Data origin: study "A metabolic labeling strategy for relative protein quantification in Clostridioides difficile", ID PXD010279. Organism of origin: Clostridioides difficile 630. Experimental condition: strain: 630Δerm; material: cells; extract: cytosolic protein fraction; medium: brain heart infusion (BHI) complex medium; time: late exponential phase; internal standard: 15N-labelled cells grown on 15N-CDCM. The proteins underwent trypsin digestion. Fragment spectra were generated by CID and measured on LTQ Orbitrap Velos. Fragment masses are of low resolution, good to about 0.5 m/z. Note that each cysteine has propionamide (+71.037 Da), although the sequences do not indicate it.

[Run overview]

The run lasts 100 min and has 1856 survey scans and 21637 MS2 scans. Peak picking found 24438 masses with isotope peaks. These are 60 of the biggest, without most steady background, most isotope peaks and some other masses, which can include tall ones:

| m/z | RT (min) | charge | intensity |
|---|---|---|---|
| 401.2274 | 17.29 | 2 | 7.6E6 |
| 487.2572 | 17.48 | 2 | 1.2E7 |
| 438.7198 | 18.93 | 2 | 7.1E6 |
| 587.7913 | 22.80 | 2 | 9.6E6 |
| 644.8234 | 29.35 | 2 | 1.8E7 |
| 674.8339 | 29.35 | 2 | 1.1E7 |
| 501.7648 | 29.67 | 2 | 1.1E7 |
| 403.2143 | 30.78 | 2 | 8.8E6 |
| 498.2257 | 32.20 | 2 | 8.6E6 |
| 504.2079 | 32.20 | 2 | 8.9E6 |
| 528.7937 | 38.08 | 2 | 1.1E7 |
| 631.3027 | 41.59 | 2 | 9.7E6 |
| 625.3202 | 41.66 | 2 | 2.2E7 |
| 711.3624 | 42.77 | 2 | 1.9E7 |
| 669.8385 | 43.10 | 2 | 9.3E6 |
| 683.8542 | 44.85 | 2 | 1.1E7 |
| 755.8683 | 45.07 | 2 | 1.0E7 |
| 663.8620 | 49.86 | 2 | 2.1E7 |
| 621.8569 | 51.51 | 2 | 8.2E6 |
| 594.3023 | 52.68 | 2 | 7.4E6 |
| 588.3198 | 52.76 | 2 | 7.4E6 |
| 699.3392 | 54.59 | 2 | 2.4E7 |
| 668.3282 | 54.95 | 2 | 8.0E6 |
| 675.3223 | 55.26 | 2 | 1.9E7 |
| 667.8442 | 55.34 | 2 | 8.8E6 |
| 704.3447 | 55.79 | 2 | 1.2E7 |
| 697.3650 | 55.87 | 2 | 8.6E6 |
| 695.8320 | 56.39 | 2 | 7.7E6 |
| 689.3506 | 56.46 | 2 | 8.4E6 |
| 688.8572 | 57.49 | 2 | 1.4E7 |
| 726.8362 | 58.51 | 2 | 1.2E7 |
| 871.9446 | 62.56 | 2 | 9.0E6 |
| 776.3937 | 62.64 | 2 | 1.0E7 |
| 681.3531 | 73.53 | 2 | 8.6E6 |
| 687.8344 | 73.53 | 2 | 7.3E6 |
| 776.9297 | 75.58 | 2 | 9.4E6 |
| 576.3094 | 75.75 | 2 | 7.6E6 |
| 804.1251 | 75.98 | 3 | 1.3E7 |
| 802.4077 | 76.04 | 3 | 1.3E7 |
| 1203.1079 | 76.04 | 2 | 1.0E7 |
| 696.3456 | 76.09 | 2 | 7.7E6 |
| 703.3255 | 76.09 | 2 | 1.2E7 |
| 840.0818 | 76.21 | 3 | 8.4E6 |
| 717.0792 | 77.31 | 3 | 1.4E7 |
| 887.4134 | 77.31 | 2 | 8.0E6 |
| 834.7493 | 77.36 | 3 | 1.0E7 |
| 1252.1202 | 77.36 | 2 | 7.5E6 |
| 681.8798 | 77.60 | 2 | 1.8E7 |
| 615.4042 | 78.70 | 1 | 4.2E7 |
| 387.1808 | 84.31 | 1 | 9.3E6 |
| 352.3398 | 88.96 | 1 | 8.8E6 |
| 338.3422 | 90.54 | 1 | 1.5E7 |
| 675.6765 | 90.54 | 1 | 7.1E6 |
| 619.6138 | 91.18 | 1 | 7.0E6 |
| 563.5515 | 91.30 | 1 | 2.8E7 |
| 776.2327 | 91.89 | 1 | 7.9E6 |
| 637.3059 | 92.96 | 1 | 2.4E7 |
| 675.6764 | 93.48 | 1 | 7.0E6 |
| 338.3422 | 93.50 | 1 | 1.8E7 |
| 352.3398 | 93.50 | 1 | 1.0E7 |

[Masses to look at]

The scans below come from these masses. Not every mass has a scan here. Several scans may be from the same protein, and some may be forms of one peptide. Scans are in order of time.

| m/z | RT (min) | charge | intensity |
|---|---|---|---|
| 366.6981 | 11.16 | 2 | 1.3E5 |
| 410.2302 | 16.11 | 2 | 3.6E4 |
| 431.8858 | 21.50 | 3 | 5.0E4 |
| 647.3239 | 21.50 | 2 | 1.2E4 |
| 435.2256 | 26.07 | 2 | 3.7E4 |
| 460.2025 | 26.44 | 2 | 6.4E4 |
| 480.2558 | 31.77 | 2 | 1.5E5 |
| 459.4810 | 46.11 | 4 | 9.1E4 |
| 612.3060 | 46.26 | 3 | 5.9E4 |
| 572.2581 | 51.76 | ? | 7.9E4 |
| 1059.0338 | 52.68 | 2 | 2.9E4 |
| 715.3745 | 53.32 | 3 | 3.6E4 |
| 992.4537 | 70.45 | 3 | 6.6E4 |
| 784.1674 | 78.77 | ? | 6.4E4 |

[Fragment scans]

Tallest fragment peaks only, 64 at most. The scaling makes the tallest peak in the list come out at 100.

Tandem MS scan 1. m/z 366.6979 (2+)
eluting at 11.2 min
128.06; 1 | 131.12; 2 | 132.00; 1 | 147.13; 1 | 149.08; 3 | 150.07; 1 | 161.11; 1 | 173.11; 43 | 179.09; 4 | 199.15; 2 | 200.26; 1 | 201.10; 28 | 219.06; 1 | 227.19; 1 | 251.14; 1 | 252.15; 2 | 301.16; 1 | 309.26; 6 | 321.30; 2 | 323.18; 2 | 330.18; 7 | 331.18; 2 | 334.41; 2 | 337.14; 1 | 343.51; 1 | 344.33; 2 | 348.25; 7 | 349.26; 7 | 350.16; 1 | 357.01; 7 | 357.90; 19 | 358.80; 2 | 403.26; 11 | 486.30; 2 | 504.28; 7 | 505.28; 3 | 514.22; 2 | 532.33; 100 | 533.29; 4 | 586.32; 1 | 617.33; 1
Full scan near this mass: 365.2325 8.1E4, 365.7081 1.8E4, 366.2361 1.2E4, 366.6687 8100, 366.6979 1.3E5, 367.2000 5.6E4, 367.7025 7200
Peptide candidates:
1. SIEGAQK (prob. 0.60)
Protein: Protein translocase subunit SecA 1 (secA1, Q18CN0), if the peptide is right
Annotated peaks:
mz,ion
403.26,y4
532.33,y5
201.10,b2
330.18,b3
173.11,a2
357.90,parent-H2O++
533.29,y5 iso1

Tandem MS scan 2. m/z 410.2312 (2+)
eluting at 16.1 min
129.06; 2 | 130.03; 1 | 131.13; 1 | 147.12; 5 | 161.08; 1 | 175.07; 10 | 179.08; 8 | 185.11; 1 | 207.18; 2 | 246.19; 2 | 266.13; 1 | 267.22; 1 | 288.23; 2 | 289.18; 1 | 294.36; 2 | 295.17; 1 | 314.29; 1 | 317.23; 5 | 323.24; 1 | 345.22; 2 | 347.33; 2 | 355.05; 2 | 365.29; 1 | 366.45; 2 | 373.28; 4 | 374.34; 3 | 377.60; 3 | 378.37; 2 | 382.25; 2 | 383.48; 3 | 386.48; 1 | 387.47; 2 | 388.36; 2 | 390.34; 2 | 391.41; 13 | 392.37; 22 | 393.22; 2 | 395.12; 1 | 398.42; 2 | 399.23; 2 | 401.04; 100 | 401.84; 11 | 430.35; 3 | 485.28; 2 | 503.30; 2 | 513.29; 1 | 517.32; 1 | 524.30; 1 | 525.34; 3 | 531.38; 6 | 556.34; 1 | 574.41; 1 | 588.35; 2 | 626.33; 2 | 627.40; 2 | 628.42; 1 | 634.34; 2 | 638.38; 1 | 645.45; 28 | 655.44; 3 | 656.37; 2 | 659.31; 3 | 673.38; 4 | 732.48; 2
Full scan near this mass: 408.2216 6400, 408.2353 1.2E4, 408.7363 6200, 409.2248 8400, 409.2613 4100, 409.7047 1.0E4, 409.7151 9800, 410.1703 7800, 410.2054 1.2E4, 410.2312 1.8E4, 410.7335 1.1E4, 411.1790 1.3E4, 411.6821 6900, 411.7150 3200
Peptide candidates:
1. SSNTIAVK (prob. 0.99)
Protein: Penicillin-binding protein 1A (CD630_07810, Q189X7)
Annotated peaks:
mz,ion
317.23,y3
430.35,y4
531.38,y5
645.45,y6
175.07,b2
673.38,b7
627.40,y6-H2O
373.28,b4-NH3
655.44,b7-H2O
401.04,parent-H2O++

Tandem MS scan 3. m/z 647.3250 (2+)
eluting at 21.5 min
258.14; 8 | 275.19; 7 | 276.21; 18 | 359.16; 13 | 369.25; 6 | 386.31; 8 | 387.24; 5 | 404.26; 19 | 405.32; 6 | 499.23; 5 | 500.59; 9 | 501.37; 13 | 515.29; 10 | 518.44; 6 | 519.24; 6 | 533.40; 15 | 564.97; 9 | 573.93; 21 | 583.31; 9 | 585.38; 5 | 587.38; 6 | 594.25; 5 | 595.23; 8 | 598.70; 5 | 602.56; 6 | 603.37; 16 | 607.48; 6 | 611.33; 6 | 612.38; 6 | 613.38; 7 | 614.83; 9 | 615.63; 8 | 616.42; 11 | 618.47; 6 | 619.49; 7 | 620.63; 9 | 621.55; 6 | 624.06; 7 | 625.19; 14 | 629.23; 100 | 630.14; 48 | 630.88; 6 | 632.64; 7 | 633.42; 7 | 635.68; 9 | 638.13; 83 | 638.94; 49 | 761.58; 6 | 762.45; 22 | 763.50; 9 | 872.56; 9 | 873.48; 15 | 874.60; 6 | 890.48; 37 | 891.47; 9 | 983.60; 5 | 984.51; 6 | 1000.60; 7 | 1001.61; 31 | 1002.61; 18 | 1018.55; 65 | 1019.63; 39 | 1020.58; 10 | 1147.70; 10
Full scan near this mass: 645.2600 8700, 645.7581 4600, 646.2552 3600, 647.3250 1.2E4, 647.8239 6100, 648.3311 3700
Peptide candidates:
1. FKQQTQEEQK (prob. 0.99)
Protein: Protein translocase subunit SecA 1 (secA1, Q18CN0)
Annotated peaks:
mz,ion
275.19,y2
533.40,y4
762.45,y6
890.48,y7
1018.55,y8
573.93,y9++
276.21,b2
633.42,b5
761.58,b6
1147.70,b9
1000.60,y8-H2O
564.97,y9-H2O++
386.31,b3-H2O
616.42,b5-NH3
404.26,y3 or b3
515.29,b4-NH3 or y4-H2O
872.56,b7-H2O or y7-H2O
873.48,b7-NH3 or y7-NH3
1001.61,b8-H2O or y8-NH3
638.13,parent-H2O++
763.50,y6 iso1
891.47,y7 iso1

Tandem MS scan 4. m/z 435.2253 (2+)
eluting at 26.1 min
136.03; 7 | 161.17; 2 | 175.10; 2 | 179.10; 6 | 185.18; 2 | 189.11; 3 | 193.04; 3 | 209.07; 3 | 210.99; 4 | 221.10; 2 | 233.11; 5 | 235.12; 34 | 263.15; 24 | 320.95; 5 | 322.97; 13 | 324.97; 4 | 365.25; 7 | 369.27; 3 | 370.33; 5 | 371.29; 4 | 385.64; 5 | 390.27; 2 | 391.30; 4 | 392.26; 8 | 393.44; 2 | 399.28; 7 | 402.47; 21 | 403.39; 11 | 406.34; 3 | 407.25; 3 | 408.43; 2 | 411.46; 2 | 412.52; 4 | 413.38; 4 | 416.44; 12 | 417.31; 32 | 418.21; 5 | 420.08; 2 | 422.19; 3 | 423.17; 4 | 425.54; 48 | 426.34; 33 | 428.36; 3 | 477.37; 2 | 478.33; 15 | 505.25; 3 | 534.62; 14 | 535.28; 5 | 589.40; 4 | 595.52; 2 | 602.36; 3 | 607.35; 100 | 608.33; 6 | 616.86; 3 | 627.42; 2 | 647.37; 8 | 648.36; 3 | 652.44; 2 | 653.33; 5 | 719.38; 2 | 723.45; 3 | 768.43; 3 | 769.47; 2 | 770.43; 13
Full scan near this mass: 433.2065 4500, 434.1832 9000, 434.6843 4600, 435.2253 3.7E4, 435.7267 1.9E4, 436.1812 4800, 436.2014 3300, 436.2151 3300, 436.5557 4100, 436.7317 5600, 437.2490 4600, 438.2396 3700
Peptide candidates:
1. VYEIAM[+15.9949]K (prob. 0.99)
Protein: Protein translocase subunit SecA 1 (secA1, Q18CN0)
Annotated peaks:
mz,ion
365.25,y3
478.33,y4
607.35,y5
770.43,y6
263.15,b2
392.26,b3
505.25,b4
723.45,b6
589.40,y5-H2O
235.12,a2
477.37,a4
393.44,b3 iso1
608.33,y5 iso1

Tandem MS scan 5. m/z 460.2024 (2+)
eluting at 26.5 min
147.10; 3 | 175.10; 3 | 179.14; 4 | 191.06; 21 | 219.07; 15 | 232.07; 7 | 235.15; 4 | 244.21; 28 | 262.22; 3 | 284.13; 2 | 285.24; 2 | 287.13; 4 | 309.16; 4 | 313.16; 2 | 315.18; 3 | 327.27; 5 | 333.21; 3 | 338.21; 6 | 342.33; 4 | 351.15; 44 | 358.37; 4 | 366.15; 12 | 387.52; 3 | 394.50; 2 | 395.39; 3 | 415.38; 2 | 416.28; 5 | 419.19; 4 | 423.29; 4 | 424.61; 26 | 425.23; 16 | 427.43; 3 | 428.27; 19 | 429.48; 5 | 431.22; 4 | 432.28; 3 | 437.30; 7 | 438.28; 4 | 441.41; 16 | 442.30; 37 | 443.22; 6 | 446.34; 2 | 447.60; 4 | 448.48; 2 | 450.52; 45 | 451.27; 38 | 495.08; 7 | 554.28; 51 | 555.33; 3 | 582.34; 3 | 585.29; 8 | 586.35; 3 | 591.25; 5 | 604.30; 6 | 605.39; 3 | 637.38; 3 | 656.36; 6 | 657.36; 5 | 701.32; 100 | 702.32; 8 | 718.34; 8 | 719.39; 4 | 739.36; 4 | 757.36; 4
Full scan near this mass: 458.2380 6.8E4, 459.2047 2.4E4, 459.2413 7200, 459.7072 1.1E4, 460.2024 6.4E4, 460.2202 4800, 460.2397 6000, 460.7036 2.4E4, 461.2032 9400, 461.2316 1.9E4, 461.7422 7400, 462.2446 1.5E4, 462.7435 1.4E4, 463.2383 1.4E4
Peptide candidates:
1. AFM[+15.9949]ESYR (prob. 0.99)
Protein: Recombinase Tn1549-like, CTn2-Orf34 (CD630_04360, Q188M4)
Annotated peaks:
mz,ion
175.10,y1
425.23,y3
554.28,y4
701.32,y5
351.15,y5++
424.61,y6++
219.07,b2
366.15,b3
582.34,b5
191.06,a2
555.33,y4 iso1
702.32,y5 iso1

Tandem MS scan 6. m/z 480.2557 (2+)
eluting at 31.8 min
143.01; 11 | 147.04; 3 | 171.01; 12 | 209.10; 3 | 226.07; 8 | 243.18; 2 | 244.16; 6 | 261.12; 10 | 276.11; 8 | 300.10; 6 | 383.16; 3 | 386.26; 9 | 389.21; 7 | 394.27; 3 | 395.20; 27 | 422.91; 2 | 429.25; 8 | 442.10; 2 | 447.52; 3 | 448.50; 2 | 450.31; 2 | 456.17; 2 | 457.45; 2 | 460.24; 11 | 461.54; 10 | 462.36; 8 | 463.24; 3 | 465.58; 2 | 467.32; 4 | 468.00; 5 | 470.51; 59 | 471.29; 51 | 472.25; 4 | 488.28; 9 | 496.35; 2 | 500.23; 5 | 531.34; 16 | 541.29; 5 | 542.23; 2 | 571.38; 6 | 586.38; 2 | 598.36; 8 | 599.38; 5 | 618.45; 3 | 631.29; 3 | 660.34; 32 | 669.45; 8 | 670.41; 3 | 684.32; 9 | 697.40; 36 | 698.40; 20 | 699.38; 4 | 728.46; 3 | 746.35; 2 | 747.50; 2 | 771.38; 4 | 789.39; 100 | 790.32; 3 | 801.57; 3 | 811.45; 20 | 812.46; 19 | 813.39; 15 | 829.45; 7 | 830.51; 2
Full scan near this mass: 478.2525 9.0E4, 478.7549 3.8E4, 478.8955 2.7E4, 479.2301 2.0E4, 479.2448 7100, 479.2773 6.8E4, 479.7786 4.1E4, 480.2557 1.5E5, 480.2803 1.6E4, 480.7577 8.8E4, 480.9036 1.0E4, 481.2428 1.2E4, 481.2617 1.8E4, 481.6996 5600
Peptide candidates:
1. GIEEAAIEK (prob. 0.99)
Protein: Recombinase Tn1549-like, CTn2-Orf34 (CD630_04360, Q188M4)
Annotated peaks:
mz,ion
147.04,y1
276.11,y2
389.21,y3
460.24,y4
531.34,y5
660.34,y6
789.39,y7
395.20,y7++
171.01,b2
300.10,b3
429.25,b4
500.23,b5
571.38,b6
684.32,b7
813.39,b8
771.38,y7-H2O
386.26,y7-H2O++
143.01,a2
790.32,y7 iso1

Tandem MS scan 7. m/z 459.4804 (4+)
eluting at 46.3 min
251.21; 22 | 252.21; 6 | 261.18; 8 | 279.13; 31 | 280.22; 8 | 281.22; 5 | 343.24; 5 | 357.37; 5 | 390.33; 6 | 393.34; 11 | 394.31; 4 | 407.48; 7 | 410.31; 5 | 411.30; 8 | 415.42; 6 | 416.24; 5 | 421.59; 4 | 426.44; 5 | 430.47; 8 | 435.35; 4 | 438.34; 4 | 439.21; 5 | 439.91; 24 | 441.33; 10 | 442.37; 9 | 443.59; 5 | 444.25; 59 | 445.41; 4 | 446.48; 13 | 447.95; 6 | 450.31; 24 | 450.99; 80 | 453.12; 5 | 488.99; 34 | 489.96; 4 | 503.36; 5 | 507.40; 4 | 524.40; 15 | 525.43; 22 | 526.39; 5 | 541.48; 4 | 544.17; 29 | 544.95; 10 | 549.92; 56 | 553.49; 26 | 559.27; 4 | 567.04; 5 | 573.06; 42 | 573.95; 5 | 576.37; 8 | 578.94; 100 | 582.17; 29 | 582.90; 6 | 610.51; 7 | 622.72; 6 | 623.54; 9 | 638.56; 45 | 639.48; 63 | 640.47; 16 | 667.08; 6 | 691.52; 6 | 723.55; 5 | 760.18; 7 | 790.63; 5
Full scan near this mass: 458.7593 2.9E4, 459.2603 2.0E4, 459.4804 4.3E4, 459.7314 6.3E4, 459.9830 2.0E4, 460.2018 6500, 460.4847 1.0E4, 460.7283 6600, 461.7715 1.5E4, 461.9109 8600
Peptide candidates:
1. TSKLEGNETKEDLENK (prob. 0.99)
Protein: Penicillin-binding protein 1A (CD630_07810, Q189X7)
Annotated peaks:
mz,ion
261.18,y2
390.33,y3
503.36,y4
488.99,y8++
553.49,y9++
638.56,y11++
549.92,y14+++
578.94,y15+++
559.27,b5
430.47,b8++ or b4

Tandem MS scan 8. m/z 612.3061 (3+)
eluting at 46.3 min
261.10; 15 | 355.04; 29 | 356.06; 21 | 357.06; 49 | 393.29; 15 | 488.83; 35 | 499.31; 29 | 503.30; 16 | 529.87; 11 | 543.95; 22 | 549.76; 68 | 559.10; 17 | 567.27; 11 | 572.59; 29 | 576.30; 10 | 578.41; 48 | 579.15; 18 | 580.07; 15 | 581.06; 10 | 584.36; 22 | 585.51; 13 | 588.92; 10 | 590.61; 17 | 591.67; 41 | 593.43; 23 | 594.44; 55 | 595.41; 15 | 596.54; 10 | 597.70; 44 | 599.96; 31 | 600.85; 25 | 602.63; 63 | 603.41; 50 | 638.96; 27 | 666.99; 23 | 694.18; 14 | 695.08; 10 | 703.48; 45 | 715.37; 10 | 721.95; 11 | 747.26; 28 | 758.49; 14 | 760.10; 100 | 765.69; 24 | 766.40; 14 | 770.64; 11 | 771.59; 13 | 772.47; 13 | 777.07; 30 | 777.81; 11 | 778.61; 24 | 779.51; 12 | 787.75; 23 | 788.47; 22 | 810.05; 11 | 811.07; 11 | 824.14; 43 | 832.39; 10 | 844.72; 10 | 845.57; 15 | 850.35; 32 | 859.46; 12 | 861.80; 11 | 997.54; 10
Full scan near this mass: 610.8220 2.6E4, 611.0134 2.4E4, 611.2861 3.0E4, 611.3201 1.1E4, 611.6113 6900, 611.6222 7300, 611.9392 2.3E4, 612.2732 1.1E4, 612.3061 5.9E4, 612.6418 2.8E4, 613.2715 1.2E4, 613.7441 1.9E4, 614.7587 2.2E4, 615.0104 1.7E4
The same neutral mass as scan 7, at another charge and at about the same time. The peaks in common include that scan's y2, y4, y8++, y11++ and y14+++.
Peptide candidates:
1. TSKLEGNETKEDLENK (prob. 0.99)
Protein: Penicillin-binding protein 1A (CD630_07810, Q189X7)
Annotated peaks:
mz,ion
261.10,y2
503.30,y4
747.26,y6
488.83,y8++
638.96,y11++
703.48,y12++
760.10,y13++
824.14,y14++
549.76,y14+++
859.46,b8
666.99,b12++

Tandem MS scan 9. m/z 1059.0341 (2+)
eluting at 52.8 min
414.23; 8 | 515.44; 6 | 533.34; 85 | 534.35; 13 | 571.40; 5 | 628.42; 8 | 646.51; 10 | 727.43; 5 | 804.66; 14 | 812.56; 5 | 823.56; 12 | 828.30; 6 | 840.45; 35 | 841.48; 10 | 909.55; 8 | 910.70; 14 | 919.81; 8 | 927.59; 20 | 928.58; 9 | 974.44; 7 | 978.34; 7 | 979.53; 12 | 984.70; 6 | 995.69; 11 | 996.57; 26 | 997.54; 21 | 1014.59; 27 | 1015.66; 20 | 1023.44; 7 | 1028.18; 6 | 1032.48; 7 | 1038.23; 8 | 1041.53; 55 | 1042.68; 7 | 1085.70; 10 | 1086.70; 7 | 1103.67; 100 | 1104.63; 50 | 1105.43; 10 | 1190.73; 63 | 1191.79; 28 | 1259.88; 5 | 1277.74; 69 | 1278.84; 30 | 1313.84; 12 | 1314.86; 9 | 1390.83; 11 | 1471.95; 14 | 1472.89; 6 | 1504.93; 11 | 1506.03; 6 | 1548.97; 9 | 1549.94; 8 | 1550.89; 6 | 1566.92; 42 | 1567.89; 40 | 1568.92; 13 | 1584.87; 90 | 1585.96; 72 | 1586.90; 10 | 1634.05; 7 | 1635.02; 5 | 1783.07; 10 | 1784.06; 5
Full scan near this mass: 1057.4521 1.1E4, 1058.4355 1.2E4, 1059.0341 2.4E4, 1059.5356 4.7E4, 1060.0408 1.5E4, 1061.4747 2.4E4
Peptide candidates:
1. AVVDVENLSSPSDGTLPTSKT (prob. 0.99)
Protein: Protein translocase subunit SecA 1 (secA1, Q18CN0)
Annotated peaks:
mz,ion
533.34,y5
646.51,y6
804.66,y8
1103.67,y11
1190.73,y12
1277.74,y13
1390.83,y14
1504.93,y15
1634.05,y16
727.43,b7
840.45,b8
927.59,b9
1014.59,b10
1313.84,b13
1584.87,b16
1783.07,b18
515.44,y5-H2O
628.42,y6-H2O
1085.70,y11-H2O
823.56,b8-NH3
909.55,b9-H2O
910.70,b9-NH3
996.57,b10-H2O
1566.92,b16-H2O
812.56,a8
534.35,y5 iso1
841.48,b8 iso1
928.58,b9 iso1
1015.66,b10 iso1
1104.63,y11 iso1
1191.79,y12 iso1
1278.84,y13 iso1
1314.86,b13 iso1
1506.03,y15 iso1
1567.89,b16-H2O iso1
1585.96,b16 iso1
1635.02,y16 iso1
1784.06,b18 iso1

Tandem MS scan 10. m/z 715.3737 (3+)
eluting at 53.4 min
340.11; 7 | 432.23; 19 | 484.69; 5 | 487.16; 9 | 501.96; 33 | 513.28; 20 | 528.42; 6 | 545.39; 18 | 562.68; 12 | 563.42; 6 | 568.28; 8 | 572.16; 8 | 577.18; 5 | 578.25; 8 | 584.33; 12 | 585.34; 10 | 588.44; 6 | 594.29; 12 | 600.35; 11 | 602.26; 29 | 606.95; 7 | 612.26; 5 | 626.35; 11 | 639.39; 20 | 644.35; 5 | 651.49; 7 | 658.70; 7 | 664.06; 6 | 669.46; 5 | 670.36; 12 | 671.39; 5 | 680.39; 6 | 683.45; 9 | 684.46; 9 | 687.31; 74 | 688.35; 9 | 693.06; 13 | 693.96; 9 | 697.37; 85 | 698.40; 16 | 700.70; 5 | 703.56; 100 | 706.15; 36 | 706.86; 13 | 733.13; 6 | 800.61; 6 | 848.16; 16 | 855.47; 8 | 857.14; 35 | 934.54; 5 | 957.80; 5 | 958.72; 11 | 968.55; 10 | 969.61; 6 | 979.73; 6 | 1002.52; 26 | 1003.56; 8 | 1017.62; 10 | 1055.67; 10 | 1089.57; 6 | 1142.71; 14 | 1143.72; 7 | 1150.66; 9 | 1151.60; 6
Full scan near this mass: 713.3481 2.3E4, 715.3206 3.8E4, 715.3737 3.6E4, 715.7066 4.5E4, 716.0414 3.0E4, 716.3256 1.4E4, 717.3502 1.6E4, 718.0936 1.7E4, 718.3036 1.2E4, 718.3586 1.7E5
Peptide candidates:
1. KAVVDVENLSSPSDGTLPTSK (prob. 0.98)
Protein: Protein translocase subunit SecA 1 (secA1, Q18CN0)
Annotated peaks:
mz,ion
432.23,y4
703.56,y7
1002.52,y10
501.96,y10++
1089.57,y11
513.28,b5
612.26,b6
855.47,b8
968.55,b9
1055.67,b10
1142.71,b11
664.06,b13++
857.14,b17++
848.16,b17-H2O++
545.39,y5 or y11++
969.61,b9 iso1
1003.56,y10 iso1
1143.72,b11 iso1

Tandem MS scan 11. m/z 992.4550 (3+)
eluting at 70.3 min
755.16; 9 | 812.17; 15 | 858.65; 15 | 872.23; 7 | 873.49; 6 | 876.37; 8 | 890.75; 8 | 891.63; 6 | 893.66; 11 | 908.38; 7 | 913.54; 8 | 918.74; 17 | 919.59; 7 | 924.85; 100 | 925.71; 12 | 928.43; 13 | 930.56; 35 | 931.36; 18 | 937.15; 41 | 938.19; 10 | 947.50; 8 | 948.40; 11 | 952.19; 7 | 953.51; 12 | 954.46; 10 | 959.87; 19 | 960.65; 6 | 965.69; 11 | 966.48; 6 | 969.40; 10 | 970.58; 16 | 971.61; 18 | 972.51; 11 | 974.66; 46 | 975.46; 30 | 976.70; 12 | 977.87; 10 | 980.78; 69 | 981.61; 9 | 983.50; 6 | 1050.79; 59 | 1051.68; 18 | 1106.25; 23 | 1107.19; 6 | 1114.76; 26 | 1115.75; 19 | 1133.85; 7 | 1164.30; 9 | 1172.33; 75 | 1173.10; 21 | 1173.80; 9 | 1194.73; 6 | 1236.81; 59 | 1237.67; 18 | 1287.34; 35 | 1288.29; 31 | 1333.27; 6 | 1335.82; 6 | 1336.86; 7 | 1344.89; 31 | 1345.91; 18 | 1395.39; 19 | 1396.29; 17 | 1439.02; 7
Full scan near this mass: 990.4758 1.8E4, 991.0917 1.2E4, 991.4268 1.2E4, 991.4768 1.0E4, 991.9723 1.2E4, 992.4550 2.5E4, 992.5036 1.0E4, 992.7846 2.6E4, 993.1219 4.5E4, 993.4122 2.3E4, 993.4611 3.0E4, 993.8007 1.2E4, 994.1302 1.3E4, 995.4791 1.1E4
Peptide candidates:
1. VSTDTEDQINSYNSQVEHYTEFIQK (prob. 0.99)
Protein: Recombinase Tn1549-like, CTn2-Orf34 (CD630_04360, Q188M4)
Annotated peaks:
mz,ion
928.43,y7
1194.73,y9
755.16,y12++
812.17,y13++
893.66,y14++
937.15,y15++
1050.79,y17++
1114.76,y18++
1172.33,y19++
1236.81,y20++
1287.34,y21++
858.65,y21+++
1344.89,y22++
1395.39,y23++
930.56,y23+++
876.37,b8

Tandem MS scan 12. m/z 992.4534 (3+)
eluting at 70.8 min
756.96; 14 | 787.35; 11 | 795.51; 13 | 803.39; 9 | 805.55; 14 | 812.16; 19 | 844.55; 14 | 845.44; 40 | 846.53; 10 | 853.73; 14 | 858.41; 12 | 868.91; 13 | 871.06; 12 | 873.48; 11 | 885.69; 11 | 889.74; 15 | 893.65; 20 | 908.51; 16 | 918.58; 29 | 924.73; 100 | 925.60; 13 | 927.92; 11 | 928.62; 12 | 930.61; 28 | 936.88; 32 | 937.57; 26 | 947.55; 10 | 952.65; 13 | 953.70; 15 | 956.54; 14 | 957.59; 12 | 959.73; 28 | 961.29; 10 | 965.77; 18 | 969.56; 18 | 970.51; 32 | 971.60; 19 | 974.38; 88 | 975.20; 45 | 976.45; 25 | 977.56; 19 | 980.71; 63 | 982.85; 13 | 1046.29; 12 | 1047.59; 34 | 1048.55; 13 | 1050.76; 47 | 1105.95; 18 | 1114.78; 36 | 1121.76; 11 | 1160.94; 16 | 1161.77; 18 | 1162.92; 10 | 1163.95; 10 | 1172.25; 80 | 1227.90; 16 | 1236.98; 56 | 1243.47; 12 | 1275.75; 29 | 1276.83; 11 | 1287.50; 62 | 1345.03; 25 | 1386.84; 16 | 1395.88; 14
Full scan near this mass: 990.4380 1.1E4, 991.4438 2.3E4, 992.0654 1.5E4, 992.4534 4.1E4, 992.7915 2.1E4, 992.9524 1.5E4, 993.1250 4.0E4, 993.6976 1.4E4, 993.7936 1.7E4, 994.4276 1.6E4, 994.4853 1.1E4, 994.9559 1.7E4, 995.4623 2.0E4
Same precursor as scan 11. Shared peaks include that scan's y13++, y14++, y15++, y17++, y18++, y19++, y20++ and y21++.
Peptide candidates:
1. VSTDTEDQINSYNSQVEHYTEFIQK (prob. 0.90)
Protein: Recombinase Tn1549-like, CTn2-Orf34 (CD630_04360, Q188M4)
Annotated peaks:
mz,ion
928.62,y7
812.16,y13++
893.65,y14++
936.88,y15++
1050.76,y17++
1114.78,y18++
1172.25,y19++
1236.98,y20++
1287.50,y21++

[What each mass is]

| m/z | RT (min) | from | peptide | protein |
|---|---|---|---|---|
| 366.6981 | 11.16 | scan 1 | SIEGAQK (uncertain) | secA1, if the peptide is right |
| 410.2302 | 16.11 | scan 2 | SSNTIAVK | Penicillin-binding protein 1A (Q189X7) |
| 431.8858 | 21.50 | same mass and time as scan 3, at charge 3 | FKQQTQEEQK | secA1 |
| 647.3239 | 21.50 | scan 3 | FKQQTQEEQK | secA1 |
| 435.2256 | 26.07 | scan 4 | VYEIAM[+15.9949]K | secA1 |
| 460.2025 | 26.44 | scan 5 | AFM[+15.9949]ESYR | Recombinase Tn1549-like, CTn2-Orf34 (Q188M4) |
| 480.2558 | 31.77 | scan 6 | GIEEAAIEK | Recombinase Tn1549-like, CTn2-Orf34 (Q188M4) |
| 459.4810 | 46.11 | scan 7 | TSKLEGNETKEDLENK | Penicillin-binding protein 1A (Q189X7) |
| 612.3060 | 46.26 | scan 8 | TSKLEGNETKEDLENK | Penicillin-binding protein 1A (Q189X7) |
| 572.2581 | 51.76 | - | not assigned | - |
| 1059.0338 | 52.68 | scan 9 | AVVDVENLSSPSDGTLPTSKT | secA1 |
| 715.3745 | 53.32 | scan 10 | KAVVDVENLSSPSDGTLPTSK | secA1 |
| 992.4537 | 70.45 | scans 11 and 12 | VSTDTEDQINSYNSQVEHYTEFIQK | Recombinase Tn1549-like, CTn2-Orf34 (Q188M4) |
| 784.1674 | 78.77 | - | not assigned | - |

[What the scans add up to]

- Scans 2, 7 and 8: 2 peptides of Penicillin-binding protein 1A (CD630_07810, Q189X7). These scans cover residues 263-278 and 546-553 of its 897 residues.
- Scans 3, 4, 9 and 10: 4 peptides of Protein translocase subunit SecA 1 (secA1, Q18CN0). These scans cover residues 548-557, 744-750 and 843-864 of its 891 residues. Scan 1 may belong here too.
- Scans 5, 6, 11 and 12: 3 peptides of Recombinase Tn1549-like, CTn2-Orf34 (CD630_04360, Q188M4). These scans cover residues 35-59 and 378-393 of its 588 residues.